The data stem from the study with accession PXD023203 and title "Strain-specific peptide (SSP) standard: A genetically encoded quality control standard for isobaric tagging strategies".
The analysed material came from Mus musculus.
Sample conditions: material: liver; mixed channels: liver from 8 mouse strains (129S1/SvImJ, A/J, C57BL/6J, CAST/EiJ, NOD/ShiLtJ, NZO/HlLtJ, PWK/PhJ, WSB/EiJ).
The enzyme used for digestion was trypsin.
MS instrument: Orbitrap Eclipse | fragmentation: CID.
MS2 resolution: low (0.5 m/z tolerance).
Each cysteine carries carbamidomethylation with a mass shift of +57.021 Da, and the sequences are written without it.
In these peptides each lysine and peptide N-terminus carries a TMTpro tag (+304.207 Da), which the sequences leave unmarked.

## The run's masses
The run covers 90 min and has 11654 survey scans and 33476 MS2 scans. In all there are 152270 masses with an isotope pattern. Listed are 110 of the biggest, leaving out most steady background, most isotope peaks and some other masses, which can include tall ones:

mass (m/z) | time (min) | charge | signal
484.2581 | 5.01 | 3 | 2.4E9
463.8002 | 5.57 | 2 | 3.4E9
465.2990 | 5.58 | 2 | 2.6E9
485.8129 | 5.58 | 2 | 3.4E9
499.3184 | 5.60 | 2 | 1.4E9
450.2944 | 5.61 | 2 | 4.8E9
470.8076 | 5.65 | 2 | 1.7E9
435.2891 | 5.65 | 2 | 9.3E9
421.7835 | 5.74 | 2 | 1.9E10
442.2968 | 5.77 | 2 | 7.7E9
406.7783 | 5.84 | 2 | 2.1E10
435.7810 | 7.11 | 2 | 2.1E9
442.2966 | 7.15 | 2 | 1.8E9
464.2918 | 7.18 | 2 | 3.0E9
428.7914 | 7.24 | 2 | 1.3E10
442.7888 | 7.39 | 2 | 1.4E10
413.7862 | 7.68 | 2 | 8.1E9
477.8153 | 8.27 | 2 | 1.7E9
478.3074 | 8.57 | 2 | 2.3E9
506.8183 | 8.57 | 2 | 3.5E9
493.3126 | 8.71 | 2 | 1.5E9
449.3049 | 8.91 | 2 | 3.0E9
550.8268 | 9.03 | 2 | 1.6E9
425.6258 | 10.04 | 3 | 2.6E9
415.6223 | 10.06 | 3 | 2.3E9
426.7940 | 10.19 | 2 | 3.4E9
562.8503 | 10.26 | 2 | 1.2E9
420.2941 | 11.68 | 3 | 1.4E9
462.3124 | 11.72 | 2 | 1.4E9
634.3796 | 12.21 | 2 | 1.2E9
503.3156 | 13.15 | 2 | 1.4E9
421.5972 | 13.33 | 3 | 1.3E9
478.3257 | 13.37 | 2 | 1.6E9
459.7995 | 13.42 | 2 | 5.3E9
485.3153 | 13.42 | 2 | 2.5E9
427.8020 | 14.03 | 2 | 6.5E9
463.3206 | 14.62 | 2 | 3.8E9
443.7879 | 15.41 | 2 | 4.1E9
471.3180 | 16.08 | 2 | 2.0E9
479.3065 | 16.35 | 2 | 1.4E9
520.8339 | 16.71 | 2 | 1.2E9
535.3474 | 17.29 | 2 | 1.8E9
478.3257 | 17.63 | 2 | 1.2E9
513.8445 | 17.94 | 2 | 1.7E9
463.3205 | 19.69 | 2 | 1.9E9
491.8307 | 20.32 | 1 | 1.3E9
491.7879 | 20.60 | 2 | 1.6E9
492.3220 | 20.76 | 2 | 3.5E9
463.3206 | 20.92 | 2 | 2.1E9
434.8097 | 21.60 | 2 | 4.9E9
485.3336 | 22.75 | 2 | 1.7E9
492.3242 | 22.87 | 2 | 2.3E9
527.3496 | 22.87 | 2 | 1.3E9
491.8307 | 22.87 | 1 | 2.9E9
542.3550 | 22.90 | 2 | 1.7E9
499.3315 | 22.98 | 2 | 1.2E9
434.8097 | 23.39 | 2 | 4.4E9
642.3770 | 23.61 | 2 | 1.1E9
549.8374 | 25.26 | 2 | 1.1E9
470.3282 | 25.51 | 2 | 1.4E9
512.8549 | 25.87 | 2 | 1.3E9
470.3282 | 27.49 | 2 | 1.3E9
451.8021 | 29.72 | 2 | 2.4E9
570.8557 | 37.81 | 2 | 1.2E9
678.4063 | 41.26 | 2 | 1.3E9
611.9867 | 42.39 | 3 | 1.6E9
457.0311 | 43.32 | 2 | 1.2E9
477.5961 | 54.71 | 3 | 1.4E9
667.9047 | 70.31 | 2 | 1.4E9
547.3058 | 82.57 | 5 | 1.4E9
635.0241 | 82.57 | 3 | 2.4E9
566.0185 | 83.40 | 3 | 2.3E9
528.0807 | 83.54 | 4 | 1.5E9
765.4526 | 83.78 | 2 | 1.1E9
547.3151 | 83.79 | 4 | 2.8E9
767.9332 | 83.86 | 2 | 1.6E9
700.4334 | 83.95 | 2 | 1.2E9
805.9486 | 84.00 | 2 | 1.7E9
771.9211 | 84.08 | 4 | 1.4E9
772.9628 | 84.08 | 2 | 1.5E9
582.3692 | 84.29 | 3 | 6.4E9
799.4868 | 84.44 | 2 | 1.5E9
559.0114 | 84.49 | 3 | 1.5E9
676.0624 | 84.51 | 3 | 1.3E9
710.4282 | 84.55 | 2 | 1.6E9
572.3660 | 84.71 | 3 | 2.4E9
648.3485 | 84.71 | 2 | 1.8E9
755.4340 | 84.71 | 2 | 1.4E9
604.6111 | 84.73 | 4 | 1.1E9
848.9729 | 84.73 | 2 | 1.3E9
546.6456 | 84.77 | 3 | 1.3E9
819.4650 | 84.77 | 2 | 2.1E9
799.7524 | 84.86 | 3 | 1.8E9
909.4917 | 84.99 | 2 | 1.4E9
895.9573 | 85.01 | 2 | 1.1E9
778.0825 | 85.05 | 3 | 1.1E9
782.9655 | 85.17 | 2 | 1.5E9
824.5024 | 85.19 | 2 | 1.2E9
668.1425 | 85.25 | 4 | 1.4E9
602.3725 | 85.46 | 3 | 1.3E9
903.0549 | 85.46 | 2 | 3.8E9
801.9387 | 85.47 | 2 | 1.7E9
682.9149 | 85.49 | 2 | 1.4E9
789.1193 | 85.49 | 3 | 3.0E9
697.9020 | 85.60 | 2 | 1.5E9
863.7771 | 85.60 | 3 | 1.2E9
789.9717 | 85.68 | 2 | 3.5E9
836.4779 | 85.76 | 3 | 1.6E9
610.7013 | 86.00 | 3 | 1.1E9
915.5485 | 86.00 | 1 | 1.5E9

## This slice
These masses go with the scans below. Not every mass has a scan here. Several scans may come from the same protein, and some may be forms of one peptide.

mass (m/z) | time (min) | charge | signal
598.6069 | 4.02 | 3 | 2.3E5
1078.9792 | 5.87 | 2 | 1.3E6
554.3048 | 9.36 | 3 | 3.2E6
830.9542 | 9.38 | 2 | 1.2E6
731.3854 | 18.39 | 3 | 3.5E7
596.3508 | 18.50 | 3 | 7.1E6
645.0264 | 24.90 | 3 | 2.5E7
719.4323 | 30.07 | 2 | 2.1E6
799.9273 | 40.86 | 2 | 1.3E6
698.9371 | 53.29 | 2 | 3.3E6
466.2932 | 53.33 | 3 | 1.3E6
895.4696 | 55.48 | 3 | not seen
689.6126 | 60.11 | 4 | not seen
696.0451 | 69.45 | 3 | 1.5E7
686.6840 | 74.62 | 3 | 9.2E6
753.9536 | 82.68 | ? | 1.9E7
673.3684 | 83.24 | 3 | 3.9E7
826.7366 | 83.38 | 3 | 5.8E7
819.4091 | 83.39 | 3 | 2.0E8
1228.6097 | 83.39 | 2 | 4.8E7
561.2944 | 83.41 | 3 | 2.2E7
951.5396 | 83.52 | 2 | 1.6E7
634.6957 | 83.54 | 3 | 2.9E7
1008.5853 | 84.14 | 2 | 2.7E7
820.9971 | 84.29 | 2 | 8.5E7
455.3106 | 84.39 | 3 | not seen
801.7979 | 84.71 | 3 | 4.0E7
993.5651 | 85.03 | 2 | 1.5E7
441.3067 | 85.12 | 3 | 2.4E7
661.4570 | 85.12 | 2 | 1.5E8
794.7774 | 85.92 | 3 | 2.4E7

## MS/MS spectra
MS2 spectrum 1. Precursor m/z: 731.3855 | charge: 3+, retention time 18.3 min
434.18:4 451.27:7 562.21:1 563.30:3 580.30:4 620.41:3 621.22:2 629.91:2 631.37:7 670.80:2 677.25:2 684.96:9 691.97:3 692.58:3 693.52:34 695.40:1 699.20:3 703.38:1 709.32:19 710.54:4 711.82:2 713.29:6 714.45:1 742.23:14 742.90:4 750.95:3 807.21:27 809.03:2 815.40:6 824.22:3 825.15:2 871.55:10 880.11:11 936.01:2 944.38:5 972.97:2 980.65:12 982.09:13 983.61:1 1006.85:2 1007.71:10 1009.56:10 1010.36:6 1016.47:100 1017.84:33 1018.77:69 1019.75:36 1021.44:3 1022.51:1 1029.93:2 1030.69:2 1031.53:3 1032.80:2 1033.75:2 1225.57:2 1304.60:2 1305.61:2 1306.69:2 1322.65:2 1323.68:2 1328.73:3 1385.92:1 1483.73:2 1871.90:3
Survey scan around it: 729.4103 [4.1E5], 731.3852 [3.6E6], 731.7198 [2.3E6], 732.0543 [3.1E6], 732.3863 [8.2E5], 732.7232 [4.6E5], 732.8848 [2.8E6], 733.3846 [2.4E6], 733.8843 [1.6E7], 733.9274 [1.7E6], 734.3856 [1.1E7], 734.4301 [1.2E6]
Matches:
  EEEDKEDEEK	99%
Source protein: Heat shock protein HSP 90-beta (Hsp90ab1, P11499)
Matched peaks:
693.52,y6^2+
807.21,b4 or b8^2+
709.32,y3
880.11,y9^2+
871.55,b9^2+
684.96,b6^2+
451.27,y1
815.40,y8^2+
580.30,y2
750.95,y7^2+
620.41,b5^2+
824.22,y4

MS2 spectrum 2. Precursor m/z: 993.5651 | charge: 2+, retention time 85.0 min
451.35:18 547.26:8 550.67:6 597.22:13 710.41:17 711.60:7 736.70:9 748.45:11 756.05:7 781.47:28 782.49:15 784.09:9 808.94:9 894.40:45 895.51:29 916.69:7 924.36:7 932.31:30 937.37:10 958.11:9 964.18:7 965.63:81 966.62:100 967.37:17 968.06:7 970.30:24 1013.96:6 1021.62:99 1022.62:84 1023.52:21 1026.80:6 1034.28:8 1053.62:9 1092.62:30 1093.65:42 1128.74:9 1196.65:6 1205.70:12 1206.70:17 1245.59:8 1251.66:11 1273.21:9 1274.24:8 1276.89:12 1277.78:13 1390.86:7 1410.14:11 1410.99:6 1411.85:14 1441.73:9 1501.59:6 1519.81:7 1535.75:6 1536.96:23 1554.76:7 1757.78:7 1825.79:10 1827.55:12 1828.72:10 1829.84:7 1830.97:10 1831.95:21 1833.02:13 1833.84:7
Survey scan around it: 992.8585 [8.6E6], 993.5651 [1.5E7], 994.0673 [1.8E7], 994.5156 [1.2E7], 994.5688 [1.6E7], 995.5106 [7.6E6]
Matches:
  YEIALAPGMGEVK	99%
Source protein: Sterol 26-hydroxylase, mitochondrial (Cyp27a1, Q9DBG1)
Matched peaks:
1021.62,y7
965.63,b6
894.40,b5
1092.62,y8
895.51,b5 13C
781.47,b4
451.35,y1
710.41,b3
782.49,b4 13C
597.22,b2
1205.70,y9
1276.89,y10
711.60,b3 13C
1535.75,b12

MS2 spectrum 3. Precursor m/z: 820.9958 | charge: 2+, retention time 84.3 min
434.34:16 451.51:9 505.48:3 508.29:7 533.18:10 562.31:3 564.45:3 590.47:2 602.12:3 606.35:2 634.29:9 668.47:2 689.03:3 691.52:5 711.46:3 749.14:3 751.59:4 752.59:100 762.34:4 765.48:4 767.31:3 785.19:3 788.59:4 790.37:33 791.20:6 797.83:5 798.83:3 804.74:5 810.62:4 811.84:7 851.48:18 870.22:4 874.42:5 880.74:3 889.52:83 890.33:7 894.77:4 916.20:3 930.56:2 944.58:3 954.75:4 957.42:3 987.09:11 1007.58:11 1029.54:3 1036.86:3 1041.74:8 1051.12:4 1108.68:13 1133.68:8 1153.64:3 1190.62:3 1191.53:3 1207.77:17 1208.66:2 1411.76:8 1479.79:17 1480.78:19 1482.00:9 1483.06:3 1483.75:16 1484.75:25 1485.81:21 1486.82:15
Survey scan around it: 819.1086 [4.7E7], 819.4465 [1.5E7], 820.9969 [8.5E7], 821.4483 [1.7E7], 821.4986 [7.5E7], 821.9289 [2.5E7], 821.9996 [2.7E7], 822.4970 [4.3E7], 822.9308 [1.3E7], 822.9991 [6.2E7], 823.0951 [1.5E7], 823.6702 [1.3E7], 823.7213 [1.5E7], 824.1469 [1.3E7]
Matches:
  EVTGVVPFGK	99%
Source protein: Sterol 26-hydroxylase, mitochondrial (Cyp27a1, Q9DBG1)
Matched peaks:
752.59,y4
889.52,b6
790.37,b5
851.48,y5
1207.77,y9
434.34,b1
1108.68,y8
1007.58,y7
533.18,b2
634.29,b3
451.51,y1
1133.68,b8
508.29,y2
890.33,b6 13C
791.20,b5 13C
691.52,b4
505.48,a2
1208.66,y9 13C
606.35,a3

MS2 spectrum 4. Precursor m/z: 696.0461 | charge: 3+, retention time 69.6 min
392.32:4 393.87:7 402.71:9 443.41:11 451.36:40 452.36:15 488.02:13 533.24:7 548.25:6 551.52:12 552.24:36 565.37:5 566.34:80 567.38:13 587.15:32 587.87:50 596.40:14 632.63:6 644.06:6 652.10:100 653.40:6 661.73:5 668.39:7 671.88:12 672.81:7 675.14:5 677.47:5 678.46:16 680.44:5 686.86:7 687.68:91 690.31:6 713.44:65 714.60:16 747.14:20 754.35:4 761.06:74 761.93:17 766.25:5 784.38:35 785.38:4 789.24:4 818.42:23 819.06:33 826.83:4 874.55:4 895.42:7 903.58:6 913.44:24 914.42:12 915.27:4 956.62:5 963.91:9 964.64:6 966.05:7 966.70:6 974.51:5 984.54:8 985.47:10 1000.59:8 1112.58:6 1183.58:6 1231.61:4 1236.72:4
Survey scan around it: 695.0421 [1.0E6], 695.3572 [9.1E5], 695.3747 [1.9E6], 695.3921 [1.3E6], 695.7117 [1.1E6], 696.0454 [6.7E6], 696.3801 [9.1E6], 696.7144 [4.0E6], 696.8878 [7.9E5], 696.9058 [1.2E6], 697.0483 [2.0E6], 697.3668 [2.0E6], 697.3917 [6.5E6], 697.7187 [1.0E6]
Matches:
  NHFTVAQAEAFDK	99%
Source protein: Sulfotransferase 2A8 (Sult2a8, Q8BGL3) (or a close relative)
Matched peaks:
652.10,b9^2+
687.68,b10^2+
566.34,y2
761.06,b11^2+
713.44,y3
451.36,y1
552.24,b7^2+
784.38,y4
587.15,b8^2+
913.44,y5
818.42,b12^2+
714.60,y3 13C
678.46,b10-18^2+
567.38,y2 13C
488.02,b6^2+
914.42,y5 13C
443.41,b5-18^2+
402.71,b4^2+
984.54,y6
895.42,y5-18
1183.58,y8
1112.58,y7
903.58,b5
974.51,b6
785.38,y4 13C

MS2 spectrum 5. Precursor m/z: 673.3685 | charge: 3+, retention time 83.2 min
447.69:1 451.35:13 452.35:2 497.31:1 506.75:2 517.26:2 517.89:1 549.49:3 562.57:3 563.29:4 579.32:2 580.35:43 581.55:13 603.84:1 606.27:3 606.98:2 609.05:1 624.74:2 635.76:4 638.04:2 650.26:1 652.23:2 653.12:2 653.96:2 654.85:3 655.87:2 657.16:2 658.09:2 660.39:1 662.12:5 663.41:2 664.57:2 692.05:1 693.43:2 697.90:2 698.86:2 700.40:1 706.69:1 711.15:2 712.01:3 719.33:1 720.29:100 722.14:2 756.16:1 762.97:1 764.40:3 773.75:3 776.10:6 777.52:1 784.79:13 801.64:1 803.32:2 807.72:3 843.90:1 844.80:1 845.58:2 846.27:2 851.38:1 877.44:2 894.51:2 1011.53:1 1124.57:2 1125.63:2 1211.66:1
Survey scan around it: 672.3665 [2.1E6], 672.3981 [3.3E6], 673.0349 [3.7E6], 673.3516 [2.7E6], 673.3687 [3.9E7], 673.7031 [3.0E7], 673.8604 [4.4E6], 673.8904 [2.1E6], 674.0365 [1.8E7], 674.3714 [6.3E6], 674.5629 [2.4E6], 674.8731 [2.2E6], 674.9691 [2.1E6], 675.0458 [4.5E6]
Matches:
  MISQSCLSNIEK	99%
Source protein: Sulfotransferase 2A8 (Sult2a8, Q8BGL3)
Matched peaks:
720.29,b10^2+
580.35,y2
784.79,b11^2+
451.35,y1
606.27,b8^2+
549.49,b2
764.40,b4
452.35,y1 13C
663.41,b9^2+
693.43,y3

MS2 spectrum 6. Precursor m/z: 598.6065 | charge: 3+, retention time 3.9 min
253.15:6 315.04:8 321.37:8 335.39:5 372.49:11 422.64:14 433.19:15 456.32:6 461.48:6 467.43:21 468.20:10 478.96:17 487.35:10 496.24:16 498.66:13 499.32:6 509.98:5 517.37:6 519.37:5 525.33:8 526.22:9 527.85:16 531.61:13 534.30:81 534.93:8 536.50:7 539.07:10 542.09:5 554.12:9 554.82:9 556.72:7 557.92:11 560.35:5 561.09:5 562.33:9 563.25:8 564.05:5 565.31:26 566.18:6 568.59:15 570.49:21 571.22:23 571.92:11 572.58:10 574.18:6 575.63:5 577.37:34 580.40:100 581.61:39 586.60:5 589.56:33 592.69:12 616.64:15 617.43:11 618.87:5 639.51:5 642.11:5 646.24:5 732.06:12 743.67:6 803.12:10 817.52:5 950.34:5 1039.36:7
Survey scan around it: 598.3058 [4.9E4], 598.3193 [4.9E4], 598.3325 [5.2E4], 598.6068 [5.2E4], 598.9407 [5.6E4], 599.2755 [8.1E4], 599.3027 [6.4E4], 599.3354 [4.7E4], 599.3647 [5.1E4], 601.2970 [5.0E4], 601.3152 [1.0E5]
Matches:
  GHEDTM[Oxidation]ADQEANR	95%
Source protein: Serum amyloid A-2 protein (Saa2, P05367)
Matched peaks:
580.40,b8-18^2+
589.56,b8^2+
496.24,b6^2+
422.64,b5^2+
531.61,b7^2+
592.69,p-18^3+
372.49,b4^2+
487.35,b6-18^2+
526.22,y9^2+
315.04,b3^2+
499.32,b2
950.34,y8

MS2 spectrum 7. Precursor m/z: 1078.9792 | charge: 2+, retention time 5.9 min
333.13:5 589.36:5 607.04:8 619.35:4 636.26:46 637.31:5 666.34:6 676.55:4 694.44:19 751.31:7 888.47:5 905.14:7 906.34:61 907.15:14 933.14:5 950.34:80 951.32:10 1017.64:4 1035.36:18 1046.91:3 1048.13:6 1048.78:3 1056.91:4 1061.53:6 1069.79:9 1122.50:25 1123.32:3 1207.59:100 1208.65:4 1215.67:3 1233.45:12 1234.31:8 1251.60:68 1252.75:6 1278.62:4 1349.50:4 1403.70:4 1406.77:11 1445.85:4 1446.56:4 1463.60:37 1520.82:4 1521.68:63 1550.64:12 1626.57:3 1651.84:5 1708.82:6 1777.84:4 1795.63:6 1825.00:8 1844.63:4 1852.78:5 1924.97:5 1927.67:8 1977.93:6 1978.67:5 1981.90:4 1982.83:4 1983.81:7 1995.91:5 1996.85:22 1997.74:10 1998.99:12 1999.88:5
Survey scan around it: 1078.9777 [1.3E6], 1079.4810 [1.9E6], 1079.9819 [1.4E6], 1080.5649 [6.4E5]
Matches:
  GSGTSPDEGDAQDSSESAR	99%
Source protein: Epiplakin (Eppk1, Q8R0W0)
Matched peaks:
1207.59,b10
950.34,y9
1251.60,y12
1521.68,b13
906.34,b7
636.26,y6
1463.60,y14
1122.50,y11
694.44,b5
1035.36,b8
907.15,b7 13C
1550.64,y15
1233.45,y12-18
1406.77,b12
951.32,y9 13C
1069.79,p-18^2+
1825.00,b16
1234.31,y12-18 13C
751.31,y7
1708.82,y17
1252.75,y12 13C
666.34,a5
1795.63,y18
1651.84,y16
888.47,b7-18
333.13,y3
589.36,b4-18
637.31,y6 13C
1208.65,b10 13C
1777.84,y18-18
1278.62,b11
619.35,y6-17
1349.50,y13-17
676.55,b5-18
1446.56,y14-17
1017.64,b8-18
1123.32,y11 13C

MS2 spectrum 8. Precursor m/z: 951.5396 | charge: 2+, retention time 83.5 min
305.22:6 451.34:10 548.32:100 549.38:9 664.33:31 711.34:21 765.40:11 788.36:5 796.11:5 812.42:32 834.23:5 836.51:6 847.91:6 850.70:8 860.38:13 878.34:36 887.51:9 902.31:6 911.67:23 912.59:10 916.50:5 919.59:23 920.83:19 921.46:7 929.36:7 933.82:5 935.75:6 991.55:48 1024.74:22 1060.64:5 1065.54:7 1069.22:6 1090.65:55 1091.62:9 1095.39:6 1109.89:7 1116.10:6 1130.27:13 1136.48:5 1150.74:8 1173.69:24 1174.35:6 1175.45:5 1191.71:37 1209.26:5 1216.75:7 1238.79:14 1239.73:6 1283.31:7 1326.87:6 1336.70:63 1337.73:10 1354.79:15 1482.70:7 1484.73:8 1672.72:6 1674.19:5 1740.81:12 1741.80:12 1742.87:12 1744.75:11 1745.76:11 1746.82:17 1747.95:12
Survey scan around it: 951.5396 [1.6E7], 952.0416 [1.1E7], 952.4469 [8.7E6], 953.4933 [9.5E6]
Matches:
  DEDTIIVTYPK	99%
Source protein: Sulfotransferase 2A8 (Sult2a8, Q8BGL3)
Matched peaks:
548.32,y2
1336.70,b9-18 or y9-17
1090.65,b7
991.55,b6
1191.71,b8
878.34,b5
812.42,y4
664.33,b3
1173.69,b8-18
911.67,y5
1024.74,y6
711.34,y3
1354.79,b9
1238.79,y8
860.38,b5-18
765.40,b4
451.34,y1
912.59,y5 13C
1091.62,b7 13C
1482.70,y10
1326.87,a9
1239.73,y8 13C

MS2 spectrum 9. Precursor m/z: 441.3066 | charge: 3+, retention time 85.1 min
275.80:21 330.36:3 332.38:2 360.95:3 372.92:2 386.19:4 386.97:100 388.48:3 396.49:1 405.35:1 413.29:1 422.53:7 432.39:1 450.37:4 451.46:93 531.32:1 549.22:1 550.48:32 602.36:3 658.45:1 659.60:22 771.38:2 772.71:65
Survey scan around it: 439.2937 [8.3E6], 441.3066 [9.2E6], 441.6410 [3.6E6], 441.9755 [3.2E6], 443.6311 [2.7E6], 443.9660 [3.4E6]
Matches:
  IIAGLVK	99%
Source protein: Flavin-containing monooxygenase 5 (Fmo5, P97872)
Matched peaks:
386.97,b5^2+
451.46,y1
772.71,b5
550.48,y2
659.60,b4
275.80,y2^2+
330.36,b4^2+
360.95,y4^2+
602.36,b3
332.38,y3^2+

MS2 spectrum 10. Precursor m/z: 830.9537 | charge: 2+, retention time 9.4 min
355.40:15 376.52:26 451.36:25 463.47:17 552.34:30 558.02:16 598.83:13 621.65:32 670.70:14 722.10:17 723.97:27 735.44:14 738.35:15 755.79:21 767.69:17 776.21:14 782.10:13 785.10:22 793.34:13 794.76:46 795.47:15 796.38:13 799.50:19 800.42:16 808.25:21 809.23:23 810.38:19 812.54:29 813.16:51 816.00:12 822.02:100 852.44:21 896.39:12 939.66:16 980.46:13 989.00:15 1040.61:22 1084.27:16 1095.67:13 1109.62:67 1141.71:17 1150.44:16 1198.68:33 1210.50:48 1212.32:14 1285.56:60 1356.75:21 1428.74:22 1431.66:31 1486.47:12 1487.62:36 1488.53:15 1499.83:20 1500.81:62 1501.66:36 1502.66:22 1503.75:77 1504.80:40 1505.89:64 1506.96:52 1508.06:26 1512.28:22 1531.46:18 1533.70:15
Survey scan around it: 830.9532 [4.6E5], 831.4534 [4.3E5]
Matches:
  ASGTTSNGETK	99%
Source protein: Sodium- and chloride-dependent GABA transporter 2 (Slc6a13, P31649)
Matched peaks:
822.02,p-18^2+
1109.62,b9
1285.56,y10
1210.50,b10
1198.68,y9
621.65,b4
552.34,y2
376.52,b1
451.36,y1
1040.61,y7
852.44,y5
463.47,b2
1141.71,y8
939.66,y6
738.35,y4
980.46,b8

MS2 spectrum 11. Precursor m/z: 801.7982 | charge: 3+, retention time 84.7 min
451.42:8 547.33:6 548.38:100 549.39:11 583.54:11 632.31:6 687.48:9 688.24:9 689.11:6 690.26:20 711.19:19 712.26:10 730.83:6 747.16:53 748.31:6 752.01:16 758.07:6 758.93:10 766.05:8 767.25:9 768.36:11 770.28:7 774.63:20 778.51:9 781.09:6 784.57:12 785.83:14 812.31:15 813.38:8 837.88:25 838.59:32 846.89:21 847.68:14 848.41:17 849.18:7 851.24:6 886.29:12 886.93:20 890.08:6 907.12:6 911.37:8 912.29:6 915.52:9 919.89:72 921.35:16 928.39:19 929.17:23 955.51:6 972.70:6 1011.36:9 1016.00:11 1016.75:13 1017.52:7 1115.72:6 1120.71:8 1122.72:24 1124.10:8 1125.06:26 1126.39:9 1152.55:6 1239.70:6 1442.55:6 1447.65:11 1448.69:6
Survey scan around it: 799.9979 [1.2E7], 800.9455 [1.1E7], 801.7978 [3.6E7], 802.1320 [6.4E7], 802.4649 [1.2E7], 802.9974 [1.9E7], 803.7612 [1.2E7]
Compared with scan 8, this peptide measures about 501.31 Da heavier. Recurring here: that scan's y1, y2, y3, y4 and y5.
Matches:
  FVVRDEDTIIVTYPK	99%
Source protein: Sulfotransferase 2A8 (Sult2a8, Q8BGL3)
Matched peaks:
548.38,y2
919.89,b13-18^2+ or b13-17^2+
747.16,b10^2+
837.88,b12-18^2+
846.89,b12^2+
690.26,b9^2+
928.39,b13^2+
711.19,y3
921.35,b5
812.31,y4
583.54,b7^2+
549.39,y2 13C
712.26,y3 13C
451.42,y1
911.37,y5
813.38,y4 13C
912.29,y5 13C
632.31,b3-18

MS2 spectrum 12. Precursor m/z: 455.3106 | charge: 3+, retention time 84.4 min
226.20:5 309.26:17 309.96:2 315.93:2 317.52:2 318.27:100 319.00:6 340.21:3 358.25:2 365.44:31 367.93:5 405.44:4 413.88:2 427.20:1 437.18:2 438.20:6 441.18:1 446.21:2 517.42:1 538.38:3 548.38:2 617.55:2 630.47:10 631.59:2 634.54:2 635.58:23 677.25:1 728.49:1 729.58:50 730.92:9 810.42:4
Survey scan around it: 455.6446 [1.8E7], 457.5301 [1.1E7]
Matches:
  IVLVPSK	98%
Source protein: Sterol 26-hydroxylase, mitochondrial (Cyp27a1, Q9DBG1) (or a close relative)
Matched peaks:
318.27,y3^2+
729.58,b4
365.44,b4^2+
635.58,y3
309.26,y3-18^2+
630.47,b3
367.93,y4^2+
226.20,y1^2+
538.38,y2
617.55,y3-18
413.88,b5^2+
631.59,b3 13C

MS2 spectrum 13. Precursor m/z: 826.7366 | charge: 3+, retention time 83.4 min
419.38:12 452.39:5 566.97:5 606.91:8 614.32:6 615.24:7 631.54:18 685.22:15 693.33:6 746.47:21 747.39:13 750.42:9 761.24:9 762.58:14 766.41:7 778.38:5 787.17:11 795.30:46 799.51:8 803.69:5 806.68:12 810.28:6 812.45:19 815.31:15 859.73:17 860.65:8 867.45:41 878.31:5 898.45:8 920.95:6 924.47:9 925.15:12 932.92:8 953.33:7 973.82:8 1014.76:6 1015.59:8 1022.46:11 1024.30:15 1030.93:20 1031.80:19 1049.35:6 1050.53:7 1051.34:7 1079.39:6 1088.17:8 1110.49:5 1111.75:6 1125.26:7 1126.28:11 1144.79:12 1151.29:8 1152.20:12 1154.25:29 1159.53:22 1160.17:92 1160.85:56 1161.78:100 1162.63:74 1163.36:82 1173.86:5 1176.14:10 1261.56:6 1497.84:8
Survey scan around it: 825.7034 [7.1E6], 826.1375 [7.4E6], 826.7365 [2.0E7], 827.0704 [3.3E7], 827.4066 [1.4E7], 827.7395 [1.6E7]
Matches:
  NPDDITQEEYGEFYK with a sodium ion in place of a proton (+21.982 Da) (unlocalised)	40%
Source protein: Heat shock protein HSP 90-beta (Hsp90ab1, P11499), if the peptide is right
Matched peaks:
795.30,b11^2+
746.47,b4
1030.93,y14^2+
631.54,b3 or y7^2+
859.73,b12^2+ or b5
685.22,b9^2+
747.39,b4 13C
419.38,b1
766.41,b10^2+
1014.76,b14^2+
1261.56,y7

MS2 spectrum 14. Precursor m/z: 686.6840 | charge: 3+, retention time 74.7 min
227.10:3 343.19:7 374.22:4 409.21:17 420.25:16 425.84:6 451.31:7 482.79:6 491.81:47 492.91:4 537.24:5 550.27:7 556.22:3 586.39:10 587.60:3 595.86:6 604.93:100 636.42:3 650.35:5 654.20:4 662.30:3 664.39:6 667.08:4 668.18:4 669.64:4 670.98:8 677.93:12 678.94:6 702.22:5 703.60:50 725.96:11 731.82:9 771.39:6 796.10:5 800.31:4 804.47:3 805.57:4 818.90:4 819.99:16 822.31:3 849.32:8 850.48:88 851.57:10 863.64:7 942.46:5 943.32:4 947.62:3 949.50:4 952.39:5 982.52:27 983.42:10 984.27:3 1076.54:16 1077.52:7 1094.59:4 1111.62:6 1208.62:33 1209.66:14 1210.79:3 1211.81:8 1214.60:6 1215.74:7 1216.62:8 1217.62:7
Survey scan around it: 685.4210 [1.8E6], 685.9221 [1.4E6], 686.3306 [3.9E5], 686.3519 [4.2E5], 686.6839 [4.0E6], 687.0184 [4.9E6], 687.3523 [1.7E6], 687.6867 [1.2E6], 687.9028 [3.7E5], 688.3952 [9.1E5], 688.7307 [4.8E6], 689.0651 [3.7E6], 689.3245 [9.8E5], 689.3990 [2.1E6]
Matches:
  DPSVFPEPNSFQPHR	99%
Source protein: Sterol 26-hydroxylase, mitochondrial (Cyp27a1, Q9DBG1)
Matched peaks:
604.93,y10^2+
850.48,b5
703.60,b4
491.81,y8^2+
1208.62,y10
982.52,y8
409.21,y3
819.99,y14^2+
1076.54,b7
420.25,b1
1209.66,y10 13C
983.42,y8 13C
586.39,b3-18
851.57,b5 13C
1077.52,b7 13C
1111.62,y9
537.24,y4
942.46,b14^2+
556.22,y9^2+
947.62,b6

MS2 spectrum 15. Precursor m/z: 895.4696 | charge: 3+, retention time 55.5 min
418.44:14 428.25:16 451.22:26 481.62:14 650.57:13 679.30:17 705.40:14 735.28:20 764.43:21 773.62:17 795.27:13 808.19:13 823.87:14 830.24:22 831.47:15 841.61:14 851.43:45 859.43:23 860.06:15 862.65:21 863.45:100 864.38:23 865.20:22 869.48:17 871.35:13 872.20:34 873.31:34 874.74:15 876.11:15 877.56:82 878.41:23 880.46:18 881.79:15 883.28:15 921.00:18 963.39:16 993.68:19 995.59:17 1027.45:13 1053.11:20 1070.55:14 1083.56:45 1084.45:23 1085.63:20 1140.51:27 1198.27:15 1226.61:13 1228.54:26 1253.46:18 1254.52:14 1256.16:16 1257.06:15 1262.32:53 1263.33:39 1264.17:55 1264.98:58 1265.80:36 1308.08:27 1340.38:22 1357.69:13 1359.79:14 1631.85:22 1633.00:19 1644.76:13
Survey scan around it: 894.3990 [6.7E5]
Matches:
  TIPAALQAQESTEGPGTGQDRPR	80%
Source protein: Sterol 26-hydroxylase, mitochondrial (Cyp27a1, Q9DBG1), if the peptide is right
Matched peaks:
1083.56,y21^2+
851.43,b14^2+
1140.51,y22^2+
869.48,y8-17
679.30,y13^2+
428.25,y3
1198.27,b21-18^2+
1070.55,b8
808.19,y15^2+
1644.76,b13
1357.69,y13

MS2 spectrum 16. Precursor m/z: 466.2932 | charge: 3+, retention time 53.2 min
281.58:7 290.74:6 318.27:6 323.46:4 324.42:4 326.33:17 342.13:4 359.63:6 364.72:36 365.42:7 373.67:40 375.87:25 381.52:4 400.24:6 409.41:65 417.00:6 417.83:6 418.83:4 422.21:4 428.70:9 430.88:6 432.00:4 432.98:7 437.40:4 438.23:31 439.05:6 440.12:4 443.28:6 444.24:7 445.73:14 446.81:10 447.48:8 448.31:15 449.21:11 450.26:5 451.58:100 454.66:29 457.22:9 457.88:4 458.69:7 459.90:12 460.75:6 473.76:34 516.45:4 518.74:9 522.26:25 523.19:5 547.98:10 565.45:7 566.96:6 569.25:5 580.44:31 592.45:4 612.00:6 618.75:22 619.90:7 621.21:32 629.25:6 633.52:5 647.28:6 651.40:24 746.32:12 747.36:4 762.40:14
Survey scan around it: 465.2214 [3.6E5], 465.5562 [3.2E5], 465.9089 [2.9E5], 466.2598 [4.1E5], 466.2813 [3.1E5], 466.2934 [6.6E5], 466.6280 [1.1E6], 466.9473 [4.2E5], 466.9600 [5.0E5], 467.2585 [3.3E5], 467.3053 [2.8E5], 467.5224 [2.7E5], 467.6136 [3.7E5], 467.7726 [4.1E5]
Matches:
  LQTVAEK	95%
Source protein: DNA damage-binding protein 1 (Ddb1, Q3U1J4)
Matched peaks:
451.58,y1
409.41,b5^2+
373.67,b4^2+
364.72,b4-18^2+
473.76,b6^2+
580.44,y2
375.87,y4^2+
651.40,y3
326.33,y3^2+
746.32,b4
747.36,b4 13C

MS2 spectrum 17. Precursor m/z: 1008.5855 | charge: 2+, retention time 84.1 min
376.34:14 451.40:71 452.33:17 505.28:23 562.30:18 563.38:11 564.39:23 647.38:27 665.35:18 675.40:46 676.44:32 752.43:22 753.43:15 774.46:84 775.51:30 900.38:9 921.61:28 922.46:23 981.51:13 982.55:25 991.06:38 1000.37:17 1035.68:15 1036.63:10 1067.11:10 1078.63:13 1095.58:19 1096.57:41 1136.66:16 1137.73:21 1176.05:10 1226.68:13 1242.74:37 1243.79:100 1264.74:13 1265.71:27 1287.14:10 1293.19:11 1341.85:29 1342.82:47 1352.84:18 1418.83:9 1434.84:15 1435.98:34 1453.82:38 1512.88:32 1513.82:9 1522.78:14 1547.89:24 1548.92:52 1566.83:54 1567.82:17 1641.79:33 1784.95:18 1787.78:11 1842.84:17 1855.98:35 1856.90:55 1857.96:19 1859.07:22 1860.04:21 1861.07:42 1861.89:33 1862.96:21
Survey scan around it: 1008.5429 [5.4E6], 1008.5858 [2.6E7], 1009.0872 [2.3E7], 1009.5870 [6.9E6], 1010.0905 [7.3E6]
Matches:
  AEGIVFNTQSTIK	99%
Source protein: Alpha-aminoadipic semialdehyde synthase, mitochondrial (Aass, Q99K67)
Matched peaks:
774.46,b5
451.40,y1
675.40,b4
1242.74,y8
775.51,b5 13C
1341.85,y9
921.61,b6
647.38,a4
1547.89,b12-18
505.28,b2
564.39,y2
752.43,y4
1095.58,y7
562.30,b3
452.33,y1 13C
1136.66,b8
1434.84,b11-18
1035.68,b7
376.34,b1
1264.74,b9
1078.63,y7-17
981.51,y6
1036.63,b7 13C

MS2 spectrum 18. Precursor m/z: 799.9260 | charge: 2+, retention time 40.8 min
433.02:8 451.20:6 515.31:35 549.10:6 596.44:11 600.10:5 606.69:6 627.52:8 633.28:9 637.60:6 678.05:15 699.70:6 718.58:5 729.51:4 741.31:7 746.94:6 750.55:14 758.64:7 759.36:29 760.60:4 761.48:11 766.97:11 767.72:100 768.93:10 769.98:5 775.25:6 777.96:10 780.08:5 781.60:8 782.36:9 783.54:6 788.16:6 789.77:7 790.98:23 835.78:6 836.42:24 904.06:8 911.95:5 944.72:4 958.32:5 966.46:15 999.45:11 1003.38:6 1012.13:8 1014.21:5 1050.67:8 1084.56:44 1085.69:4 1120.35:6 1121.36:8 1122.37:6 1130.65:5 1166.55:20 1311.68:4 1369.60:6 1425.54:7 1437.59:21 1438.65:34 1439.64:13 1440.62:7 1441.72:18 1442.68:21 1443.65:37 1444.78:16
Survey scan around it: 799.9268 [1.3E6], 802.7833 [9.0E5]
Matches:
  QYSQTGDLGGLR	90%
Source protein: Peroxisomal leader peptide-processing protease (Tysnd1, Q9DBA6)
Matched peaks:
1084.56,b7
515.31,y5
790.98,p-18^2+
1166.55,y11
596.44,b2
1003.38,y10
1311.68,b10
1085.69,b7 13C

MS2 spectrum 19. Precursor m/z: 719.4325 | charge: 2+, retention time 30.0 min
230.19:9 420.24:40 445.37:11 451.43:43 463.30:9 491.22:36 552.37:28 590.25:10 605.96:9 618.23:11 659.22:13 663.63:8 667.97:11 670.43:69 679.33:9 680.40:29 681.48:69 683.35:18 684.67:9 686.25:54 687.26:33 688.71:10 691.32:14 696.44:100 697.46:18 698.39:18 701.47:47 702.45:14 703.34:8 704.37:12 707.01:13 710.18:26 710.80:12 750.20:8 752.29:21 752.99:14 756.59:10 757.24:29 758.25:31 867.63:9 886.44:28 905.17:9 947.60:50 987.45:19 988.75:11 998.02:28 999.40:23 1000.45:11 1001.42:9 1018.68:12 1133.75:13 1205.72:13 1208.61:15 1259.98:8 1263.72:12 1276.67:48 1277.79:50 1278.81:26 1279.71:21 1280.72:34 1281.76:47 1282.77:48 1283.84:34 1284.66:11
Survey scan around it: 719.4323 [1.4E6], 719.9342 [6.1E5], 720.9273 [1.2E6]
Matches:
  SPTPAQTK	90%
Source protein: Zinc finger CCCH domain-containing protein 18 (Zc3h18, Q0P678)
Matched peaks:
451.43,y1
758.25,b5
680.40,y3
552.37,y2
886.44,b6
987.45,b7
590.25,b3

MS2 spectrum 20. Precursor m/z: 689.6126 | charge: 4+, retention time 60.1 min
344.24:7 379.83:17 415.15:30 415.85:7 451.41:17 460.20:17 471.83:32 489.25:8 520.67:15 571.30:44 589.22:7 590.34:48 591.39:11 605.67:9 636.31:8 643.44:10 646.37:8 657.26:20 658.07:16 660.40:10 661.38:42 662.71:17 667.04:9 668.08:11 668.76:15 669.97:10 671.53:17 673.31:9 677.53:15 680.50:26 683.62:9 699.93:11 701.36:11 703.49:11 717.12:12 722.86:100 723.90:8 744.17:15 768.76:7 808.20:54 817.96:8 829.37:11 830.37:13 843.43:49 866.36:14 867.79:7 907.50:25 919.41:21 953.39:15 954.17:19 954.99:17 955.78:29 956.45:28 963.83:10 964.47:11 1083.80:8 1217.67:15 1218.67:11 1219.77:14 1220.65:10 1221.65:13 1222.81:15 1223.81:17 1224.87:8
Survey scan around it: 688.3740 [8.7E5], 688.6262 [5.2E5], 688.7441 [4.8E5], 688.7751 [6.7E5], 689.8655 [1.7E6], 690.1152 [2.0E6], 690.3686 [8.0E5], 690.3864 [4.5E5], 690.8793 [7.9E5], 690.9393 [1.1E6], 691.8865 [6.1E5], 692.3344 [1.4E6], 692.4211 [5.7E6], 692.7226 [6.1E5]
Matches:
  ATIPAALQAQESTEGPGTGQDRPR	90%
Source protein: Sterol 26-hydroxylase, mitochondrial (Cyp27a1, Q9DBG1)
Matched peaks:
722.86,y21^3+
808.20,y15^2+
843.43,y16^2+
590.34,b3
571.30,b9^2+
471.83,b7^2+
907.50,y17^2+
671.53,y5
829.37,y7 or b6
591.39,b3 13C
963.83,y18^2+ or b17^2+
636.31,y12^2+
1083.80,y21^2+
344.24,b4^2+

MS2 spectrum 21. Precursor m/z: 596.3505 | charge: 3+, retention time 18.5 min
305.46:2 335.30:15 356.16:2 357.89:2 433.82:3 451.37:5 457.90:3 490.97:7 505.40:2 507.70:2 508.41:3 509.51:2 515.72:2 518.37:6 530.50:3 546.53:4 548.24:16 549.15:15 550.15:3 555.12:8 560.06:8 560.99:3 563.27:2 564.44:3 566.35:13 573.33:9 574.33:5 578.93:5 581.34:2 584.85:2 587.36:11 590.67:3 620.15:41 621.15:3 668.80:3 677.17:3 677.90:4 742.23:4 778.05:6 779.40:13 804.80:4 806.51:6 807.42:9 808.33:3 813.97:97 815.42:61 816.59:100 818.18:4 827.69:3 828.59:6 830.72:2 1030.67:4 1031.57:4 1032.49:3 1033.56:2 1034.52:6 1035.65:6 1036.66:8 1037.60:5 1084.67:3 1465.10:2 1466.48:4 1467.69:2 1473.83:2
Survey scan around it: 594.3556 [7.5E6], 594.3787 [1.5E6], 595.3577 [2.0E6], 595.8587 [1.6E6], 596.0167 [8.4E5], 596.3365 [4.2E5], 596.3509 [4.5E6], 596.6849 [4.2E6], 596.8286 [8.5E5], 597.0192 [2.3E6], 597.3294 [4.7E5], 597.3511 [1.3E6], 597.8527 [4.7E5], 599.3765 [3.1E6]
Matches:
  EDEEKPK	99%
Source protein: Heat shock protein HSP 90-beta (Hsp90ab1, P11499)
Matched peaks:
620.15,y5^2+
548.24,y2
779.40,a4
807.42,b4
490.97,y3^2+
451.37,y1
808.33,b4 13C

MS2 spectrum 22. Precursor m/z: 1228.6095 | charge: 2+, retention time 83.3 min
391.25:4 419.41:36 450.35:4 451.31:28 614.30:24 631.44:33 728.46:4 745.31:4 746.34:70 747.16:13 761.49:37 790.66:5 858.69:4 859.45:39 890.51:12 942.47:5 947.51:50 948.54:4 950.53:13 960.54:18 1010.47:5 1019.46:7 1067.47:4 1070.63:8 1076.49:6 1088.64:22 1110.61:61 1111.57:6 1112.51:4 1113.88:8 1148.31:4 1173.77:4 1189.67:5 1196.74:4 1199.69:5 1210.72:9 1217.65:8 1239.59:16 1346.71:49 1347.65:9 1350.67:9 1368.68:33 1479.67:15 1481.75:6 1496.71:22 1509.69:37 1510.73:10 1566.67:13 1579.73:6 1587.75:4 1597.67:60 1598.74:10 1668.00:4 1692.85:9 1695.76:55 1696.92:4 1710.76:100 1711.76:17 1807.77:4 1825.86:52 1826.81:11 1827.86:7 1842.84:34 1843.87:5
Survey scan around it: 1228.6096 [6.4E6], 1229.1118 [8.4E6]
Matches:
  NPDDITQEEYGEFYK	99%
Source protein: Heat shock protein HSP 90-beta (Hsp90ab1, P11499)
Matched peaks:
1710.76,y11
746.34,b4
1110.61,y6
1597.67,y10
1695.76,b12
1825.86,y12
947.51,y5
1346.71,b9
859.45,b5
1509.69,b10
761.49,y3
419.41,b1
1842.84,b13
631.44,b3
1368.68,y8
451.31,y1
614.30,b3-17 or y2
1088.64,b7
1496.71,y9
960.54,b6
1711.76,y11 13C
1239.59,y7
1479.67,y9-17
747.16,b4 13C
1566.67,b11
890.51,y4
1826.81,y12 13C
1598.74,y10 13C
1510.73,b10 13C
1347.65,b9 13C
1350.67,y8-18
1692.85,y11-18
1217.65,b8
1070.63,b7-18
1019.46,y14^2+
1579.73,y10-18
1481.75,a10
1111.57,y6 13C
1843.87,b13 13C
1189.67,a8
1199.69,b8-18
942.47,b6-18
1010.47,y14-18^2+
1807.77,y12-18
1696.92,b12 13C
948.54,y5 13C
391.25,a1
728.46,b4-18

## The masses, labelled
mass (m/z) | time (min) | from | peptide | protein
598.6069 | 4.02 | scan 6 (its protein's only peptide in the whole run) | GHEDTM[Oxidation]ADQEANR | Saa2 (rests on one peptide)
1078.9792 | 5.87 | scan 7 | GSGTSPDEGDAQDSSESAR | Eppk1
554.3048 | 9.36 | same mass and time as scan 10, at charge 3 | ASGTTSNGETK | Slc6a13
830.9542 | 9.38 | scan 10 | ASGTTSNGETK | Slc6a13
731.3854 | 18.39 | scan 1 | EEEDKEDEEK | Hsp90ab1
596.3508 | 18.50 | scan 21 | EDEEKPK | Hsp90ab1
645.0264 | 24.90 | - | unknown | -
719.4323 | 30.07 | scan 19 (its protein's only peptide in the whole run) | SPTPAQTK | Zc3h18 (rests on one peptide)
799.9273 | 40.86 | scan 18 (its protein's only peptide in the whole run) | QYSQTGDLGGLR | Tysnd1 (rests on one peptide)
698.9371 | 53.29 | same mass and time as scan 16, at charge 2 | LQTVAEK | Ddb1
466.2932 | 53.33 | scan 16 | LQTVAEK | Ddb1
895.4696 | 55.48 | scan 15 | TIPAALQAQESTEGPGTGQDRPR (uncertain) | Cyp27a1, if the peptide is right
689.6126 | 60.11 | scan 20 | ATIPAALQAQESTEGPGTGQDRPR | Cyp27a1
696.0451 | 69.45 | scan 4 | NHFTVAQAEAFDK | Sult2a8 (or a close relative)
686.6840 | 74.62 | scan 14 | DPSVFPEPNSFQPHR | Cyp27a1
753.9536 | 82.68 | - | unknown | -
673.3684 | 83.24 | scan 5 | MISQSCLSNIEK | Sult2a8
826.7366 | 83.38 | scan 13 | NPDDITQEEYGEFYK with a sodium ion in place of a proton (+21.982 Da); the site is not settled (only a guess) | Hsp90ab1, if the peptide is right
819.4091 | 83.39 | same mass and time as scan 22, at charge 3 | NPDDITQEEYGEFYK | Hsp90ab1
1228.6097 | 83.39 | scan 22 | NPDDITQEEYGEFYK | Hsp90ab1
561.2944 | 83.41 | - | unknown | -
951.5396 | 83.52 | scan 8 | DEDTIIVTYPK | Sult2a8
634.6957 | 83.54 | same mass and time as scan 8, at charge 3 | DEDTIIVTYPK | Sult2a8
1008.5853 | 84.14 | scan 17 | AEGIVFNTQSTIK | Aass
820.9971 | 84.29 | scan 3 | EVTGVVPFGK | Cyp27a1
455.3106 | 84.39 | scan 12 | IVLVPSK | Cyp27a1 (or a close relative)
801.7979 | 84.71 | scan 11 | FVVRDEDTIIVTYPK | Sult2a8
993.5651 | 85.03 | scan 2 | YEIALAPGMGEVK | Cyp27a1
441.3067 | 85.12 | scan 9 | IIAGLVK | Fmo5
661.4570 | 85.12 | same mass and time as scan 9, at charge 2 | IIAGLVK | Fmo5
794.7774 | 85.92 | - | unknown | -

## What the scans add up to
- Scans 1, 21 and 22: 3 peptides of Heat shock protein HSP 90-beta (Hsp90ab1, P11499). These scans cover residues 238-249 and 292-306 of its 724 residues. Scan 13 may belong here too.
- Scans 2, 3, 12, 14 and 20: 5 peptides of Sterol 26-hydroxylase, mitochondrial (Cyp27a1, Q9DBG1). These scans cover residues 32-55, 366-375, 437-451, 500-512 and 517-523 of its 533 residues. 1 of the peptides could also come from a close relative. Scan 15 may belong here too.
- Scans 4, 5, 8 and 11: 4 peptides of Sulfotransferase 2A8 (Sult2a8, Q8BGL3). These scans cover residues 30-44, 227-238 and 253-265 of its 282 residues. 1 of the peptides could also come from a close relative.